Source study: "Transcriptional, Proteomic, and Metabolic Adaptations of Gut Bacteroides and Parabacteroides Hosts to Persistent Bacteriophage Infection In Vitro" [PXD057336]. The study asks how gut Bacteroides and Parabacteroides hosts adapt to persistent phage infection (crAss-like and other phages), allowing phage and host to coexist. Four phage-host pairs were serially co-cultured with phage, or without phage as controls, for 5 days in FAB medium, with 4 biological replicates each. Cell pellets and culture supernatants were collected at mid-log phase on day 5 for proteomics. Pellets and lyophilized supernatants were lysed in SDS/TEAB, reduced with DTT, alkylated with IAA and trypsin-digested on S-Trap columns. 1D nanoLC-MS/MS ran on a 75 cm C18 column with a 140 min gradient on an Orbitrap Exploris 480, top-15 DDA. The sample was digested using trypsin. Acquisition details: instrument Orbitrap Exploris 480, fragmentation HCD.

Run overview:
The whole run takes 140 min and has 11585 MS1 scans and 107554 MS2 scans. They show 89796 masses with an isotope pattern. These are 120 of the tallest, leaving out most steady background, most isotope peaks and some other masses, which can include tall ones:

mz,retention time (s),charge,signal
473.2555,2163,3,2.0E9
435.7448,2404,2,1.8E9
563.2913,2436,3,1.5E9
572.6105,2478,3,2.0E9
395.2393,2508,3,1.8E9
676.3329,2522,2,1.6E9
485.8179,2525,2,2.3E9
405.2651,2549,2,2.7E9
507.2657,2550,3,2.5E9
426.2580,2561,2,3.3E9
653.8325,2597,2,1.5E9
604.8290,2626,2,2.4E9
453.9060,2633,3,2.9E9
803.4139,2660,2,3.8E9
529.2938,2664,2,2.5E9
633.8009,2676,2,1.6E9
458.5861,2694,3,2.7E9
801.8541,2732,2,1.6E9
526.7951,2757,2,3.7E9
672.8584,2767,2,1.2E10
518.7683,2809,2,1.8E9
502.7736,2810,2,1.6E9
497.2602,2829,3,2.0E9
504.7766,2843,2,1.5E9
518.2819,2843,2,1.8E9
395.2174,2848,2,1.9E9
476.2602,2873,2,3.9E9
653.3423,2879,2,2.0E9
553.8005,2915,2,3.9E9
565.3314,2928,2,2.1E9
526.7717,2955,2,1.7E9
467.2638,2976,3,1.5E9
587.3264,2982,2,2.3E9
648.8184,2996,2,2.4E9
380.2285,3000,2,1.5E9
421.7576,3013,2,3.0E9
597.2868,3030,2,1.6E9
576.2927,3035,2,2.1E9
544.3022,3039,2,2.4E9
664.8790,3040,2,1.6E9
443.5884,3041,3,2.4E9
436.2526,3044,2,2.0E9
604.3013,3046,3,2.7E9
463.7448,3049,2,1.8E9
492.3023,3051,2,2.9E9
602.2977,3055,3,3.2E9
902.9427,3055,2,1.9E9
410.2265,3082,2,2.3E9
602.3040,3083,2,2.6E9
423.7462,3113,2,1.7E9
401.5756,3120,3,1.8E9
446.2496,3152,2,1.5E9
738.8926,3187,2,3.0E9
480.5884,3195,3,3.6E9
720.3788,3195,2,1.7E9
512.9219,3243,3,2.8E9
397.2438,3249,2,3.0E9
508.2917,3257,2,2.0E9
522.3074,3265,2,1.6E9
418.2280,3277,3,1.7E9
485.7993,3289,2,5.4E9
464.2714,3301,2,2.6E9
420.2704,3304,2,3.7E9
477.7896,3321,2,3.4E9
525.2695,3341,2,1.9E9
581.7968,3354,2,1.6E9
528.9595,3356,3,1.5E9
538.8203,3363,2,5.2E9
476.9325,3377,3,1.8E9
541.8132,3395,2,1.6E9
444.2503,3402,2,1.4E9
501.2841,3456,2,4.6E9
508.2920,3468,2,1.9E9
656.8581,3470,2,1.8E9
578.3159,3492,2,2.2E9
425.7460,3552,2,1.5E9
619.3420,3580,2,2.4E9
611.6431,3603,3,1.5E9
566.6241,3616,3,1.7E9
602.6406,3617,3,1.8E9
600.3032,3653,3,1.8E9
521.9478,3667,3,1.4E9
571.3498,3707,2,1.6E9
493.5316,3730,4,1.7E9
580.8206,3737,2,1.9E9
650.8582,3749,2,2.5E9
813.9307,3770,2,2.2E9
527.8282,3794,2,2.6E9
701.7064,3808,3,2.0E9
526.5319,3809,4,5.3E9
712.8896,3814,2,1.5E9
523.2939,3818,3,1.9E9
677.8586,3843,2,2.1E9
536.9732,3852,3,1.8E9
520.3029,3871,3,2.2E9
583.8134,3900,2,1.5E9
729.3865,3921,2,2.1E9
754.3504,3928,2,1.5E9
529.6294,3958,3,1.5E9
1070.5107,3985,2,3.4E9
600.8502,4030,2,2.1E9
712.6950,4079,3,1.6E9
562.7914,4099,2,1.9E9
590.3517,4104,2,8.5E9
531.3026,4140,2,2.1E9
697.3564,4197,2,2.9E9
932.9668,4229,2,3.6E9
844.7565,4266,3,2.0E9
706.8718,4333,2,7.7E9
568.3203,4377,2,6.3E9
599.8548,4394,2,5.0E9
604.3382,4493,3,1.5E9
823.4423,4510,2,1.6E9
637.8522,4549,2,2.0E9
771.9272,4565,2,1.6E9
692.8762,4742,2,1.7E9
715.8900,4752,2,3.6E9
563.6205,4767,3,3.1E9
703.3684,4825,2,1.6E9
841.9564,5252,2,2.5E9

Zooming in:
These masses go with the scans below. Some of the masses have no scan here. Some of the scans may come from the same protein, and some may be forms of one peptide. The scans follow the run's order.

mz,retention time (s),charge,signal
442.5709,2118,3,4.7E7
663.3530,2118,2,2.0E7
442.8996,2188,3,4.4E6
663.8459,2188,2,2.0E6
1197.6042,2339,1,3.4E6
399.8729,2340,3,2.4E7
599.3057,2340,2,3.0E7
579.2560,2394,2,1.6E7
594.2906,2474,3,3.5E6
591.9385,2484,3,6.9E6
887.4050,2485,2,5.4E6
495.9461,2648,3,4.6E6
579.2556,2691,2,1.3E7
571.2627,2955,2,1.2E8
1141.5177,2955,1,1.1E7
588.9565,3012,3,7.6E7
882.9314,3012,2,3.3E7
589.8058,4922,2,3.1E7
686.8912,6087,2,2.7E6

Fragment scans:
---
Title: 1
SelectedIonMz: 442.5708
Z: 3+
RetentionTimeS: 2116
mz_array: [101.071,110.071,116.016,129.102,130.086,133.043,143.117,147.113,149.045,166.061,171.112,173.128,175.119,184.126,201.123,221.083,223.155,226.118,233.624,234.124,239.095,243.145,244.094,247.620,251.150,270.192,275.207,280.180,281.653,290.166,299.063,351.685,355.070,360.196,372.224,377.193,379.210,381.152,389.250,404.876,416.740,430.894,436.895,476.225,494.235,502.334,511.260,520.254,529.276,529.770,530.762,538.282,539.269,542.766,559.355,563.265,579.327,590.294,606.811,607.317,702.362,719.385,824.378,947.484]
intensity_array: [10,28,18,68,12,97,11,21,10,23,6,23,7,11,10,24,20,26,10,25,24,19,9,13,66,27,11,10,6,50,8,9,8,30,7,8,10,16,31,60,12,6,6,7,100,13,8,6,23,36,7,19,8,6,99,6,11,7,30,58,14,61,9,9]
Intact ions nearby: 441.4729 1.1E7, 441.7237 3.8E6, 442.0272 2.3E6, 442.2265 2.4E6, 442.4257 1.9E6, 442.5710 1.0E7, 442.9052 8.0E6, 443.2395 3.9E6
Rank 1: LHQDIC(+57.02)GINKK, 0.99
From: Lysine--tRNA ligase (lysS, A0A414LGS5, Bacteroides intestinalis)
Peak identities:
immonium Q: 101.071
immonium H: 110.071
y1-H2O+: 129.102
y1-NH3+: 130.086
immonium C(cam): 133.043
int. GI-CO: 143.117
y1+: 147.113
int. GI: 171.112
a2+: 223.155
int. NK: 243.145
int. QD: 244.094
b4++: 247.620
b2+: 251.150
y2+: 275.207
y5++: 280.180
y6-NH3++: 351.685
y6++: 360.196
y3-NH3+: 372.224
b3+: 379.210
int. HQD: 381.152
y3+: 389.250
y10+++: 404.876
y7++: 416.740
p-NH3+++: 436.895
b4-H2O+: 476.225
b4+: 494.235
y4+: 502.334
y9-H2O++: 529.276
y9-NH3++: 529.770
y9++: 538.282
y5+: 559.355
a5+: 579.327
b10++: 590.294
y10++: 606.811
b5+: 607.317
y6-NH3+: 702.362
y6+: 719.385
b7+: 824.378

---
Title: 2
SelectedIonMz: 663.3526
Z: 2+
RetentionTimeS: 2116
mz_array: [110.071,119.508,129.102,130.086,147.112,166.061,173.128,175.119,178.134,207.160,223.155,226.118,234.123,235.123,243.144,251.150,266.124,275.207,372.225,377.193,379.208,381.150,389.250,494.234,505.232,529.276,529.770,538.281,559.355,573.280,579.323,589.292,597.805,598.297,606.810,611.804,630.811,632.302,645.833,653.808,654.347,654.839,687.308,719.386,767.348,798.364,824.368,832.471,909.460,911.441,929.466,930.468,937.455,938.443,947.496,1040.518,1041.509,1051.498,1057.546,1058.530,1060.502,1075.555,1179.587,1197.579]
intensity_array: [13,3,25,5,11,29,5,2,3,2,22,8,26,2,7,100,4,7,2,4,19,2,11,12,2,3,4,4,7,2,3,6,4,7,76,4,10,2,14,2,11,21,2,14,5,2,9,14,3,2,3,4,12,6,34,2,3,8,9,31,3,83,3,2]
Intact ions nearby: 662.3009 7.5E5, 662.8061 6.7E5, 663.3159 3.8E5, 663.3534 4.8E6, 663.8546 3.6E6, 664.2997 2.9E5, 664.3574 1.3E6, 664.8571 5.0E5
The same neutral mass as scan 1, in a different charge state and at about the same time. Shared peaks include that scan's b7+, y1+, y2+, y3+, y5+, y6+, y9++ and y10++.
Rank 1: LHQDIC(+57.02)GINKK, 0.99
From: Lysine--tRNA ligase (lysS, A0A414LGS5, Bacteroides intestinalis)
Peak identities:
immonium H: 110.071
y1-H2O+: 129.102
y1-NH3+: 130.086
y1+: 147.112
a2+: 223.155
int. NK: 243.144
b2+: 251.150
int. HQ: 266.124
y2+: 275.207
y3-NH3+: 372.225
b3+: 379.208
int. HQD: 381.150
y3+: 389.250
b4+: 494.234
y9-H2O++: 529.276
y9-NH3++: 529.770
y9++: 538.281
y5+: 559.355
y10-H2O++: 597.805
y10-NH3++: 598.297
y10++: 606.810
p-H2O++: 654.347
p-NH3++: 654.839
y6+: 719.386
b6+: 767.348
b7+: 824.368
y7+: 832.471
a8+: 909.460
y8-NH3+: 930.468
b8+: 937.455
y8+: 947.496
b9+: 1051.498
y9-H2O+: 1057.546
y9-NH3+: 1058.530
y9+: 1075.555
b10+: 1179.587

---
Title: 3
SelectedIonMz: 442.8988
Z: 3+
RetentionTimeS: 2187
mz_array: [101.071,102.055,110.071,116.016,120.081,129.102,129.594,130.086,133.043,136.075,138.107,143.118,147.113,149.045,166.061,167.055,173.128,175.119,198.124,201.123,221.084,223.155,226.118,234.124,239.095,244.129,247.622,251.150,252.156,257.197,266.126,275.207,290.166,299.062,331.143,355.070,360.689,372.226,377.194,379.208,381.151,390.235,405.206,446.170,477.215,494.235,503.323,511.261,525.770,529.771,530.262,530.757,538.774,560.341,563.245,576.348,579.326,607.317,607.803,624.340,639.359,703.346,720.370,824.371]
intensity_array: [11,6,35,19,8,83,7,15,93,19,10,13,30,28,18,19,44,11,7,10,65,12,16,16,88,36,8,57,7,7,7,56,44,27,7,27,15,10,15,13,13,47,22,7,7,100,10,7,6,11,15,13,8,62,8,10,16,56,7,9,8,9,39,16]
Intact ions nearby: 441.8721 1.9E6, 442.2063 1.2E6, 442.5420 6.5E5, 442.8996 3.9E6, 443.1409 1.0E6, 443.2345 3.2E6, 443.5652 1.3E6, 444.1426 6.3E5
Relative to scan 2, the neutral mass is about 0.98 Da heavier. Shared peaks include that scan's b2+, b3+, b4+, b7+, y1+ and y2+. Moved by the same mass, divided by the ion's charge: scan 2's y3+ to 390.235, y5+ to 560.341, y6+ to 720.370, y9++ to 538.774.
Rank 1: LHQDIC(+57.02)GIN(+0.98)KK, 0.99
From: Lysine--tRNA ligase (lysS, A0A414LGS5, Bacteroides intestinalis)
Peak identities:
immonium Q: 101.071
immonium H: 110.071
y1-H2O+: 129.102
y2-NH3++: 129.594
y1-NH3+: 130.086
immonium C(cam): 133.043
y2++: 138.107
y1+: 147.113
a2+: 223.155
int. N(+0.98)K: 244.129
b4++: 247.622
b2+: 251.150
y2-H2O+: 257.197
int. HQ: 266.126
y2+: 275.207
int. IC(+57.02)G: 331.143
y6++: 360.689
y3-H2O+: 372.226
b3+: 379.208
int. HQD: 381.151
y3+: 390.235
y10+++: 405.206
int. DIC(+57.02)G: 446.170
b4+: 494.235
y4+: 503.323
y9-H2O++: 529.771
y9-NH3++: 530.262
y9++: 538.774
y5+: 560.341
a5+: 579.326
b5+: 607.317
y6-NH3+: 703.346
y6+: 720.370
b7+: 824.371

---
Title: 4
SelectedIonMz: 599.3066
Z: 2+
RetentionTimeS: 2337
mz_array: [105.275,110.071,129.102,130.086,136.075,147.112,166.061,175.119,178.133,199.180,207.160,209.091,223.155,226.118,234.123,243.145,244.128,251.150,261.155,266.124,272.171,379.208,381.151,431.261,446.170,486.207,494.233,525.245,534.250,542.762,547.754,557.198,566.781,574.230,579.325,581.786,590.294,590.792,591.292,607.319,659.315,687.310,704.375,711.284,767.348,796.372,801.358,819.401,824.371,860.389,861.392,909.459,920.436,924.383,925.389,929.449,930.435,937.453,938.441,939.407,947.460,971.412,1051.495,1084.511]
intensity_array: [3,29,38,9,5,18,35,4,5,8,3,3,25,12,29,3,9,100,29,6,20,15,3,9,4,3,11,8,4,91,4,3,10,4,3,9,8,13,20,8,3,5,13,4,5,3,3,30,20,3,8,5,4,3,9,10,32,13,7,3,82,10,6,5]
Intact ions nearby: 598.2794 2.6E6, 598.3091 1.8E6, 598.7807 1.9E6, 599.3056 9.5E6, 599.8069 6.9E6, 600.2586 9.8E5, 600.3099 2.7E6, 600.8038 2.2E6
Relative to scan 1, the neutral mass is about 128.09 Da lighter. Recurring here: scan 1's b2+, b3+, b4+, b5+, b7+ and y1+. Shifted by that mass, divided by the ion's charge: that scan's y3+ to 261.155 (y2+ here), y5+ to 431.261 (y4+ here), y6+ to 591.292 (y5+ here), y10++ to 542.762 (y9++ here).
Rank 1: LHQDIC(+57.02)GINK, 0.99
From: Lysine--tRNA ligase (lysS, A0A414LGS5, Bacteroides intestinalis)
Peak identities:
immonium H: 110.071
y1-H2O+: 129.102
y1-NH3+: 130.086
y1+: 147.112
a2+: 223.155
y2-H2O+: 243.145
y2-NH3+: 244.128
b2+: 251.150
y2+: 261.155
int. HQ: 266.124
b3+: 379.208
int. HQD: 381.151
y4+: 431.261
int. DIC(+57.02)G: 446.170
b4+: 494.233
y9-NH3++: 534.250
y9++: 542.762
a5+: 579.325
p-H2O++: 590.294
p-NH3++: 590.792
y5+: 591.292
b5+: 607.319
y6+: 704.375
b6+: 767.348
a7+: 796.372
y7+: 819.401
b7+: 824.371
a8+: 909.459
b8-NH3+: 920.436
y8-H2O+: 929.449
y8-NH3+: 930.435
b8+: 937.453
y8+: 947.460
b9+: 1051.495
y9+: 1084.511

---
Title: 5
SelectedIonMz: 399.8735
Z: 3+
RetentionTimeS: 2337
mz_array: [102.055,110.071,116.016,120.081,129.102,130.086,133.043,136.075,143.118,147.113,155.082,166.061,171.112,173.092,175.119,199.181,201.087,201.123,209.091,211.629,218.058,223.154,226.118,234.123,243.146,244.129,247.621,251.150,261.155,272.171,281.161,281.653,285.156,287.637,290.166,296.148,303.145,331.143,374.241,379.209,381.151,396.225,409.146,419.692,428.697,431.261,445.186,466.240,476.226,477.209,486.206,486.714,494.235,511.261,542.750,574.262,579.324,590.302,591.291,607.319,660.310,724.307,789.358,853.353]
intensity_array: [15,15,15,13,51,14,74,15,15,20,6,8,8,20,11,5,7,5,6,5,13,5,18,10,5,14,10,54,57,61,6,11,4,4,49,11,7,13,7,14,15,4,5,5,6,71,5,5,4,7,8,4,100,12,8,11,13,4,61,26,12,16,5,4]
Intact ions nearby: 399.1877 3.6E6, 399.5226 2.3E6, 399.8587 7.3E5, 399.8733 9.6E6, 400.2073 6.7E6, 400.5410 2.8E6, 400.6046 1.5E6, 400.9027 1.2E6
Same neutral mass as scan 4, at another charge and at about the same time. Recurring here: that scan's b2+, b3+, b4+, b5+, y1+, y2+, y4+ and y5+.
Rank 1: LHQDIC(+57.02)GINK, 0.99
From: Lysine--tRNA ligase (lysS, A0A414LGS5, Bacteroides intestinalis)
Peak identities:
immonium H: 110.071
y1-H2O+: 129.102
y1-NH3+: 130.086
immonium C(cam): 133.043
int. GI-CO: 143.118
y1+: 147.113
int. GI: 171.112
int. C(+57.02)G: 218.058
a2+: 223.154
y2-H2O+: 243.146
y2-NH3+: 244.129
b4++: 247.621
b2+: 251.150
y2+: 261.155
int. GIN: 285.156
y5-NH3++: 287.637
y5++: 296.148
int. IC(+57.02)G: 331.143
y3+: 374.241
b3+: 379.209
int. HQD: 381.151
y4+: 431.261
int. C(+57.02)GIN: 445.186
a4+: 466.240
b4-H2O+: 476.226
b4-NH3+: 477.209
b4+: 494.235
y5-NH3+: 574.262
a5+: 579.324
y5+: 591.291
b5+: 607.319

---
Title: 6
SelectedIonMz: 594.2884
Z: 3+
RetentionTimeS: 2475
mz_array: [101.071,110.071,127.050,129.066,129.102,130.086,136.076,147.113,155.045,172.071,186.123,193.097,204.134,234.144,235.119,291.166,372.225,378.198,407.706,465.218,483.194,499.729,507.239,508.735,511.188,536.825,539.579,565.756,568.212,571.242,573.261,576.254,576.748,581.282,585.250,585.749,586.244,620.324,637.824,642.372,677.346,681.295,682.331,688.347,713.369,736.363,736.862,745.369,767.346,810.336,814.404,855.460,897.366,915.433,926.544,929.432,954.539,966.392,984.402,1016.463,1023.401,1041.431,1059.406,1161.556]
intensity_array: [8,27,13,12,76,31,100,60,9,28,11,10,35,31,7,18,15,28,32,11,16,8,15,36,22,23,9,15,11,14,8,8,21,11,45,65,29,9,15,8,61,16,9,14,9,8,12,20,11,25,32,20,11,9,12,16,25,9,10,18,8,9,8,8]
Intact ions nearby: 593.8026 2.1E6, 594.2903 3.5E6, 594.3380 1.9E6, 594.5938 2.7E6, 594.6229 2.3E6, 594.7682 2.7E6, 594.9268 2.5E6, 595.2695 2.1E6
Rank 1: AGYNTIEDM(+15.99)KGVNPQK, 0.90
From: Lysine--tRNA ligase (lysS, A0A414LGS5, Bacteroides intestinalis)
Peak identities:
a2+: 101.071
b2+: 129.066
y1-H2O+: 129.102
y1-NH3+: 130.086
immonium Y: 136.076
y1+: 147.113
y3+: 372.225
y10++: 581.282
y11++: 637.824
y12++: 688.347
y13-CH4SO++: 713.369
y13-H2O++: 736.363
y13-NH3++: 736.862
y13++: 745.369
y10+: 1161.556

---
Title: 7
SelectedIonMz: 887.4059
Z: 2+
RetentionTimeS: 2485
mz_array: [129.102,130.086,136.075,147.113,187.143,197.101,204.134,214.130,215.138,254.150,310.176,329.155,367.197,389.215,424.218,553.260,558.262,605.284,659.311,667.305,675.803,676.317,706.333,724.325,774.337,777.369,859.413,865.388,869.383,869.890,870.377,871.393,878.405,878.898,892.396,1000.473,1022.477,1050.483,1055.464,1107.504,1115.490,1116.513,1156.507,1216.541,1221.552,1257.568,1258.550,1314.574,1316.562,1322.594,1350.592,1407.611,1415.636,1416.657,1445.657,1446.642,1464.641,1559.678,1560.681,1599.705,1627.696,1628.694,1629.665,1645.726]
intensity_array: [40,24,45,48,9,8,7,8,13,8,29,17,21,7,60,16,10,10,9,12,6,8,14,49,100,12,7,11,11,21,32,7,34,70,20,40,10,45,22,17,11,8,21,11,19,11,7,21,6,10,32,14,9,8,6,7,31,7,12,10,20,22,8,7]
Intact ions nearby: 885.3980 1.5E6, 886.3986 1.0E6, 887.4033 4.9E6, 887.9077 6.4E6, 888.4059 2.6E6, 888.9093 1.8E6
Rank 1: GRDTQTDLYGNEGGYK, 0.99
From: Formamidopyrimidine-DNA glycosylase (mutM, A0A6N2URA0, Bacteroides intestinalis)
Peak identities:
y1-H2O+: 129.102
y1-NH3+: 130.086
immonium Y: 136.075
y1+: 147.113
b2-NH3+: 197.101
b2+: 214.130
y2+: 310.176
b3+: 329.155
y3+: 367.197
y4+: 424.218
y5+: 553.260
b5+: 558.262
b6+: 659.311
y6+: 667.305
b12++: 675.803
y7+: 724.325
b7+: 774.337
y8-H2O+: 869.383
p-H2O++: 878.405
p-NH3++: 878.898
y9+: 1000.473
b9+: 1050.483
b10+: 1107.504
y10+: 1115.490
y11+: 1216.541
b11+: 1221.552
a12+: 1322.594
b12+: 1350.592
b13+: 1407.611
y13+: 1445.657
b14+: 1464.641
y14+: 1560.681
a15+: 1599.705
b15+: 1627.696
b15+ iso1: 1628.694

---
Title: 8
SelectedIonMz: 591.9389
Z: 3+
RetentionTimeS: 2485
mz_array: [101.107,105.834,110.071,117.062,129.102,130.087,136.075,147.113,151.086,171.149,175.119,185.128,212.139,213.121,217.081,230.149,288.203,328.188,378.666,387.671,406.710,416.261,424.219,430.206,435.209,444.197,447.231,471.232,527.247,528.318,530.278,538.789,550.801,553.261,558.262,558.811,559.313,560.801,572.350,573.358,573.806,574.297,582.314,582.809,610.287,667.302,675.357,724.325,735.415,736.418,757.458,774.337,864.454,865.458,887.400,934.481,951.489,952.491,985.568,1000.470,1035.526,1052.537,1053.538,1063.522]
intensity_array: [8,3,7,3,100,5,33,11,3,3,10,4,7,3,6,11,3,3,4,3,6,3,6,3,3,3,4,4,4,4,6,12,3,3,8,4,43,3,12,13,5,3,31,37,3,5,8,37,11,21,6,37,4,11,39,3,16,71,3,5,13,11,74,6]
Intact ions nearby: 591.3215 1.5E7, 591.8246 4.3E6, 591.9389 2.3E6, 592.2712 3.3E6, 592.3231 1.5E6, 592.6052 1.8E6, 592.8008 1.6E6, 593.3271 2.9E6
The same neutral mass as scan 7, at another charge and at about the same time. Shared peaks include scan 7's b5+, b7+, y1+, y4+, y5+, y6+, y7+ and y9+.
Rank 1: GRDTQTDLYGNEGGYK, 0.99
From: Formamidopyrimidine-DNA glycosylase (mutM, A0A6N2URA0, Bacteroides intestinalis)
Peak identities:
immonium K: 101.107
y1-H2O+: 129.102
y1-NH3+: 130.087
immonium Y: 136.075
y1+: 147.113
b7-H2O++: 378.666
b7++: 387.671
y4+: 424.219
b4+: 430.206
b8-H2O++: 435.209
y8++: 444.197
y5+: 553.261
b5+: 558.262
y6+: 667.302
y7+: 724.325
b7+: 774.337
p++: 887.400
y9+: 1000.470
Probably co-isolated: KTSEYGVQLR/2 at m/z 590.82, with y1+ 175.119, b2+ 230.149, y2+ 288.203, y3+ 416.261, y5+ 572.350, y6+ 735.415, y7+ 864.454, y8+ 951.489, y9+ 1052.537

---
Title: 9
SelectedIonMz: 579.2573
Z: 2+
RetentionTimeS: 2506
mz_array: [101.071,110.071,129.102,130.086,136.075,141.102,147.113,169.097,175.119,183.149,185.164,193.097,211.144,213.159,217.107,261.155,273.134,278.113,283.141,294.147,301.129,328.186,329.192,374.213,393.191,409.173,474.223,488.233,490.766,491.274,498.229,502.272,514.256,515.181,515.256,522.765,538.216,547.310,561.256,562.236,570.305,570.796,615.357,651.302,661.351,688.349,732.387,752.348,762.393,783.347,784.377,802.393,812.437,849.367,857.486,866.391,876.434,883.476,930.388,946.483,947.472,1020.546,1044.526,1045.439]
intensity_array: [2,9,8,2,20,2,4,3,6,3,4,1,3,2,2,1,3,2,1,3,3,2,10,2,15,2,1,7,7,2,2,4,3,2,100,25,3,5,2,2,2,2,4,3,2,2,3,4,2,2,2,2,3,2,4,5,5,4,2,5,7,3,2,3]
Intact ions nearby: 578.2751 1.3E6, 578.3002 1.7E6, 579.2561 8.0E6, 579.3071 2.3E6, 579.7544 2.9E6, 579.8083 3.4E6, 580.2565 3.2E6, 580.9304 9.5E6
Rank 1: AGYNTIEDM(+15.99)K, 0.90
From: Lysine--tRNA ligase (lysS, A0A414LGS5, Bacteroides intestinalis)
Peak identities:
a2+: 101.071
y1-H2O+: 129.102
y1-NH3+: 130.086
immonium Y: 136.075
y1+: 147.113
y2+: 294.147
y3+: 409.173
y4+: 538.216
y5+: 651.302
y6-CH4SO+: 688.349
y6+: 752.348
y7-CH4SO+: 802.393
y7-NH3+: 849.367
y7+: 866.391
Probably co-isolated: LPANM(+15.99)IQAQR/2 at m/z 579.31, with y1+ 175.119, b2+ 211.144, y3+ 374.213, y4+ 502.272, y5+ 615.357, y6+ 762.393, y7+ 876.434, y8+ 947.472, y9+ 1044.526

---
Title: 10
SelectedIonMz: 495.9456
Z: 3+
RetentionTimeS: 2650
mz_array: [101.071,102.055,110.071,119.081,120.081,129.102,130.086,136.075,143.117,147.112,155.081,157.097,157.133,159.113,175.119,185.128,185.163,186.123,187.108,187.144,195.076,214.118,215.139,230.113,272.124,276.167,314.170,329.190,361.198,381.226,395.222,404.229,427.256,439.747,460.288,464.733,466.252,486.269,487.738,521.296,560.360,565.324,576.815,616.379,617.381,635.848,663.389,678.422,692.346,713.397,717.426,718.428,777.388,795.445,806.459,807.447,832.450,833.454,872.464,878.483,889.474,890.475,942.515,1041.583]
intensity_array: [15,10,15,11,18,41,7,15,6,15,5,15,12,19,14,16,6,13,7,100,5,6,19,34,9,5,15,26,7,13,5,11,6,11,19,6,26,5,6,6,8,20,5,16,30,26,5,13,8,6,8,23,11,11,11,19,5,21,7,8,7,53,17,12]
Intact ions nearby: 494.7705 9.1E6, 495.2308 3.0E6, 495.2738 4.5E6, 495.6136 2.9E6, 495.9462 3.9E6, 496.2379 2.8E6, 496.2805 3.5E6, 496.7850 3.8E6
Rank 1: TITQVFNATKPHK picked at isotope +1, 0.99
From: Formamidopyrimidine-DNA glycosylase (mutM, A0A6N2URA0, Bacteroides intestinalis)
Peak identities:
immonium Q: 101.071
immonium H: 110.071
immonium F: 120.081
y1-H2O+: 129.102
y1-NH3+: 130.086
y1+: 147.112
a2+: 187.144
b2+: 215.139
y3+: 381.226
y9++: 521.296
y10-NH3++: 576.815
y11++: 635.848
y6-H2O+: 663.389
y7+: 795.445
y8+: 942.515
y9+: 1041.583

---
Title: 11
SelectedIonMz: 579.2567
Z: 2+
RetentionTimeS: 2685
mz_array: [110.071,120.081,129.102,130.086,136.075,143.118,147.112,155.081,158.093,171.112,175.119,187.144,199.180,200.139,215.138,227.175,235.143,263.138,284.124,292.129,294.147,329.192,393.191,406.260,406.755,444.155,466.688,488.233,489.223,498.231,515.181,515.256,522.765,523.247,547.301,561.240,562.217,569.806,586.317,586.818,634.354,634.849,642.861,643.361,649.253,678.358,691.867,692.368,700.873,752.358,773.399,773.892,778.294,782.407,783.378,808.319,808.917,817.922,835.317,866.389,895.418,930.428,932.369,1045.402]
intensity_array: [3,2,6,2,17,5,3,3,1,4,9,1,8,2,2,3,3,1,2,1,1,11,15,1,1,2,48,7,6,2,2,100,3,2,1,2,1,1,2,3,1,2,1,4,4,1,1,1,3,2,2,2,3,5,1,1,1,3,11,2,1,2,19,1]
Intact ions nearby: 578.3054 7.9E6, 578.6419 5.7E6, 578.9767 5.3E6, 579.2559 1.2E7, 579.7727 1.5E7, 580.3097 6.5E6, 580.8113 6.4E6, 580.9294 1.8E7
Same precursor as scan 9, but 3 min later. Shared peaks include that scan's y1+, y2+ and y7+.
Rank 1: AGYNTIEDM(+15.99)K, 0.90
From: Lysine--tRNA ligase (lysS, A0A414LGS5, Bacteroides intestinalis)
Peak identities:
y1-H2O+: 129.102
y1-NH3+: 130.086
immonium Y: 136.075
y1+: 147.112
b3+: 292.129
y2+: 294.147
y7+: 866.389

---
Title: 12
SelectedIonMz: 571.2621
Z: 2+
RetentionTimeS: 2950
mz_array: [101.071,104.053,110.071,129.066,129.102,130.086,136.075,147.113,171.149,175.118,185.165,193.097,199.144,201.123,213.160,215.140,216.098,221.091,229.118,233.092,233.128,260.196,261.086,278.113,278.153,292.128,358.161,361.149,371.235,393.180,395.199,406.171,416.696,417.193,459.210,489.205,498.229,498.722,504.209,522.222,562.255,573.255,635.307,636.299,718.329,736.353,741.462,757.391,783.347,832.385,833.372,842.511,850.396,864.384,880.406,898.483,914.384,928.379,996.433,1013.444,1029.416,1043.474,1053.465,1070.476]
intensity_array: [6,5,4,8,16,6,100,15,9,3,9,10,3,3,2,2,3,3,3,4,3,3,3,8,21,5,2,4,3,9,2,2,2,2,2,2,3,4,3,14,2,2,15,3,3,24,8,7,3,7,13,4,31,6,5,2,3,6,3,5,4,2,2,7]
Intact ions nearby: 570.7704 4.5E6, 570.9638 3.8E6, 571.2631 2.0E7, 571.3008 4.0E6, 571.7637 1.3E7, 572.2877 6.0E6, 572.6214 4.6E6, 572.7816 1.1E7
Against scan 11, the neutral mass is about 15.99 Da lighter. The peaks in common include that scan's b3+ and y1+. Moved by the same mass: that scan's y2+ to 278.153, y7+ to 850.396.
Rank 1: AGYNTIEDMK, 0.99
From: Lysine--tRNA ligase (lysS, A0A414LGS5, Bacteroides intestinalis)
Peak identities:
a2+: 101.071
immonium M: 104.053
b2+: 129.066
y1-H2O+: 129.102
y1-NH3+: 130.086
immonium Y: 136.075
y1+: 147.113
int. GY-CO: 193.097
int. TI: 215.140
int. NT: 216.098
int. GY: 221.091
int. YN: 278.113
y2+: 278.153
b3+: 292.128
int. IED: 358.161
y3+: 393.180
b4+: 406.171
y7-H2O++: 416.696
int. TIED: 459.210
b5-H2O+: 489.205
y8-H2O++: 498.229
y8-NH3++: 498.722
y4-H2O+: 504.209
y4+: 522.222
p-H2O++: 562.255
y5+: 635.307
y6+: 736.353
y7-H2O+: 832.385
y7-NH3+: 833.372
y7+: 850.396
y8-NH3+: 996.433
y9+: 1070.476

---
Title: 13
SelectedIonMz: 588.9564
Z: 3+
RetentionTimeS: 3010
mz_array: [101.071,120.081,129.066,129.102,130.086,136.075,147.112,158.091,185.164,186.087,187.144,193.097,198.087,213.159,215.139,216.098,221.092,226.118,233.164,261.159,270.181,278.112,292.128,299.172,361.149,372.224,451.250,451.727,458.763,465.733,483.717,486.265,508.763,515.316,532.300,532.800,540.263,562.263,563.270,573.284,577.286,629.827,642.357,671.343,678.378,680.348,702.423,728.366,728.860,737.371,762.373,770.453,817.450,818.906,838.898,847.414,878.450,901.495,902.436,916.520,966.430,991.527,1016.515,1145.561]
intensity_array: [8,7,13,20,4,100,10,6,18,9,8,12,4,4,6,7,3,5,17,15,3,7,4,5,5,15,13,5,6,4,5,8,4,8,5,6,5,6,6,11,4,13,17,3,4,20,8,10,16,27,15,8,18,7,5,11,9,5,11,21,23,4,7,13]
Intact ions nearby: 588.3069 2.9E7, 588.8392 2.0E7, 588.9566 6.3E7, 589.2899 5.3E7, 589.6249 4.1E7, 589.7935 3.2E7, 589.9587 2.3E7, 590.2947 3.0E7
Relative to scan 6, the neutral mass is about 16.00 Da lighter. Shared peaks include scan 6's b2+, y1+ and y3+. Shifted by that mass, divided by the ion's charge: scan 6's y10+ to 1145.561, y10++ to 573.284, y11++ to 629.827, y12++ to 680.348, y13++ to 737.371.
Rank 1: AGYNTIEDMKGVNPQK, 0.99
From: Lysine--tRNA ligase (lysS, A0A414LGS5, Bacteroides intestinalis)
Peak identities:
a2+: 101.071
b2+: 129.066
y1-H2O+: 129.102
y1-NH3+: 130.086
immonium Y: 136.075
y1+: 147.112
int. TI-CO: 187.144
int. GY-CO: 193.097
int. NT-H2O: 198.087
int. TI: 215.139
int. NT: 216.098
int. GY: 221.092
int. PQ: 226.118
int. YN: 278.112
b3+: 292.128
y3+: 372.224
y8++: 451.250
y4+: 486.265
y9++: 508.763
b10++: 562.263
y10++: 573.284
y11++: 629.827
y6+: 642.357
y12-H2O++: 671.343
y12++: 680.348
y13-H2O++: 728.366
y13-NH3++: 728.860
y13++: 737.371
y7+: 770.453
y14++: 818.906
y15-NH3++: 838.898
y15++: 847.414
y8+: 901.495
y9+: 1016.515
y10+: 1145.561

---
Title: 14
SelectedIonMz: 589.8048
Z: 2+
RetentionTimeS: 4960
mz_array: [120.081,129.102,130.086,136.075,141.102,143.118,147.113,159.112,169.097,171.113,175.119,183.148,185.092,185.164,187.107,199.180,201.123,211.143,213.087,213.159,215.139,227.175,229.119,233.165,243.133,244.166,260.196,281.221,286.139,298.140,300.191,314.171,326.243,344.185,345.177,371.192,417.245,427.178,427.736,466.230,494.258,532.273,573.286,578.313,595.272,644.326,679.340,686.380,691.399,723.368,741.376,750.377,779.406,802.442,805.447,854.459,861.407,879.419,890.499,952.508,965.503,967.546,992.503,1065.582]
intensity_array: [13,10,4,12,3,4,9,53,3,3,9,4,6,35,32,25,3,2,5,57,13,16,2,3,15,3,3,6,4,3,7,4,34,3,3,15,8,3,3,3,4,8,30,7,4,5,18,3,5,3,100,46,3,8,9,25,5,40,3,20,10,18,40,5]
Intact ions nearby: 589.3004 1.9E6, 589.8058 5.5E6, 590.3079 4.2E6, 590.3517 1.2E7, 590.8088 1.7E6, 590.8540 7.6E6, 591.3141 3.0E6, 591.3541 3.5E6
Rank 1: SVLEAFDLER, 0.99
From: TrkA family potassium uptake protein (DWX27_03105, A0A3E4IAC0, Bacteroides intestinalis)
Peak identities:
immonium F: 120.081
a2+: 159.112
b2-H2O+: 169.097
y1+: 175.119
b2+: 187.107
b3+: 300.191
int. LEA: 314.171
y3+: 417.245
y4+: 532.273
y5+: 679.340
y6+: 750.377
y7-H2O+: 861.407
y7+: 879.419
y8+: 992.503
Probably co-isolated: VLILPAPAEEK/2 at m/z 590.35, with y1+ 147.113, b2+ 213.159, b3+ 326.243, y5+ 573.286, y6+ 644.326, y7+ 741.376, y8+ 854.459, y9+ 967.546

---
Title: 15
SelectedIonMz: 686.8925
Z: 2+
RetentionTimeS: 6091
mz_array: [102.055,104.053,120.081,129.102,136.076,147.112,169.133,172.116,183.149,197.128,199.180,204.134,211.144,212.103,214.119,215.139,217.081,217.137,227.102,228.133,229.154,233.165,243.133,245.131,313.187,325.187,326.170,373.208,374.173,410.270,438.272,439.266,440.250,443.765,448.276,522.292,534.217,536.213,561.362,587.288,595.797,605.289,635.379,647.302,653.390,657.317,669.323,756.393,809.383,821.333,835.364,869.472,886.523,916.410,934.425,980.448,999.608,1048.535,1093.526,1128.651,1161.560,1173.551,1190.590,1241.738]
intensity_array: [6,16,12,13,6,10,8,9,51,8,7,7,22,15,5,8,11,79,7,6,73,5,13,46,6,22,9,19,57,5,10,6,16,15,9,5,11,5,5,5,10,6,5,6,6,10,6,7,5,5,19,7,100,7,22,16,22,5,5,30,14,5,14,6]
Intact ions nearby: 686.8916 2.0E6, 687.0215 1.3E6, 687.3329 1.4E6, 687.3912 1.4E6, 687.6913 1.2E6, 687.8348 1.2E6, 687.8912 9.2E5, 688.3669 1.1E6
Rank 1: MLELPEVLTLSK, 0.99
From: Formamidopyrimidine-DNA glycosylase (mutM, A0A6N2URA0, Bacteroides intestinalis)
Peak identities:
immonium E: 102.055
immonium M: 104.053
y1-H2O+: 129.102
y1+: 147.112
int. LP-CO: 183.149
int. LT-H2O: 197.128
int. LP: 211.144
int. LT: 215.139
a2+: 217.137
int. PE: 227.102
int. LE: 243.133
b2+: 245.131
int. PEV: 326.170
b3+: 374.173
y8++: 443.765
y4+: 448.276
y5+: 561.362
int. PEVLTL: 653.390
y8+: 886.523
y9+: 999.608
y10+: 1128.651
y11+: 1241.738
Probably co-isolated: AGDTVNVVLPLGNGFTMPEK/3 at m/z 687.02, with y3+ 373.208, b7+ 657.317, y7+ 809.383, b9+ 869.472, y9+ 980.448, y10+ 1093.526, y11+ 1190.590

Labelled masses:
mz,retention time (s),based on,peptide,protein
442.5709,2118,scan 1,LHQDIC(+57.02)GINKK,lysS
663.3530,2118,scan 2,LHQDIC(+57.02)GINKK,lysS
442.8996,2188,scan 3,LHQDIC(+57.02)GIN(+0.98)KK,lysS
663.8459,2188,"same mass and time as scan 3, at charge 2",LHQDIC(+57.02)GIN(+0.98)KK,lysS
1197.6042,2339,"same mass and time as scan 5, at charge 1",LHQDIC(+57.02)GINK,lysS
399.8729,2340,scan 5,LHQDIC(+57.02)GINK,lysS
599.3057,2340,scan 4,LHQDIC(+57.02)GINK,lysS
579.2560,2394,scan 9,AGYNTIEDM(+15.99)K,lysS
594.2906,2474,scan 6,AGYNTIEDM(+15.99)KGVNPQK,lysS
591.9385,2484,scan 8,GRDTQTDLYGNEGGYK,mutM
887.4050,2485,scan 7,GRDTQTDLYGNEGGYK,mutM
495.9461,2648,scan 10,TITQVFNATKPHK picked at isotope +1,mutM
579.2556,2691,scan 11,AGYNTIEDM(+15.99)K,lysS
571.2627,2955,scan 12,AGYNTIEDMK,lysS
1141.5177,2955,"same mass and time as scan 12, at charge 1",AGYNTIEDMK,lysS
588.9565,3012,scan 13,AGYNTIEDMKGVNPQK,lysS
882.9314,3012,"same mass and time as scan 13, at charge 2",AGYNTIEDMKGVNPQK,lysS
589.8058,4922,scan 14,SVLEAFDLER,TrkA family potassium uptake protein (A0A3E4IAC0)
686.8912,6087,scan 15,MLELPEVLTLSK,mutM

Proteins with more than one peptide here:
- Scans 1, 2, 3, 4, 5, 6, 9, 11, 12 and 13: 4 peptides of Lysine--tRNA ligase (lysS, A0A414LGS5, Bacteroides intestinalis). These scans cover residues 528-554 of its 576 residues.
- Scans 7, 8, 10 and 15: 3 peptides of Formamidopyrimidine-DNA glycosylase (mutM, A0A6N2URA0, Bacteroides intestinalis). These scans cover residues 1-12, 22-34 and 222-237 of its 278 residues.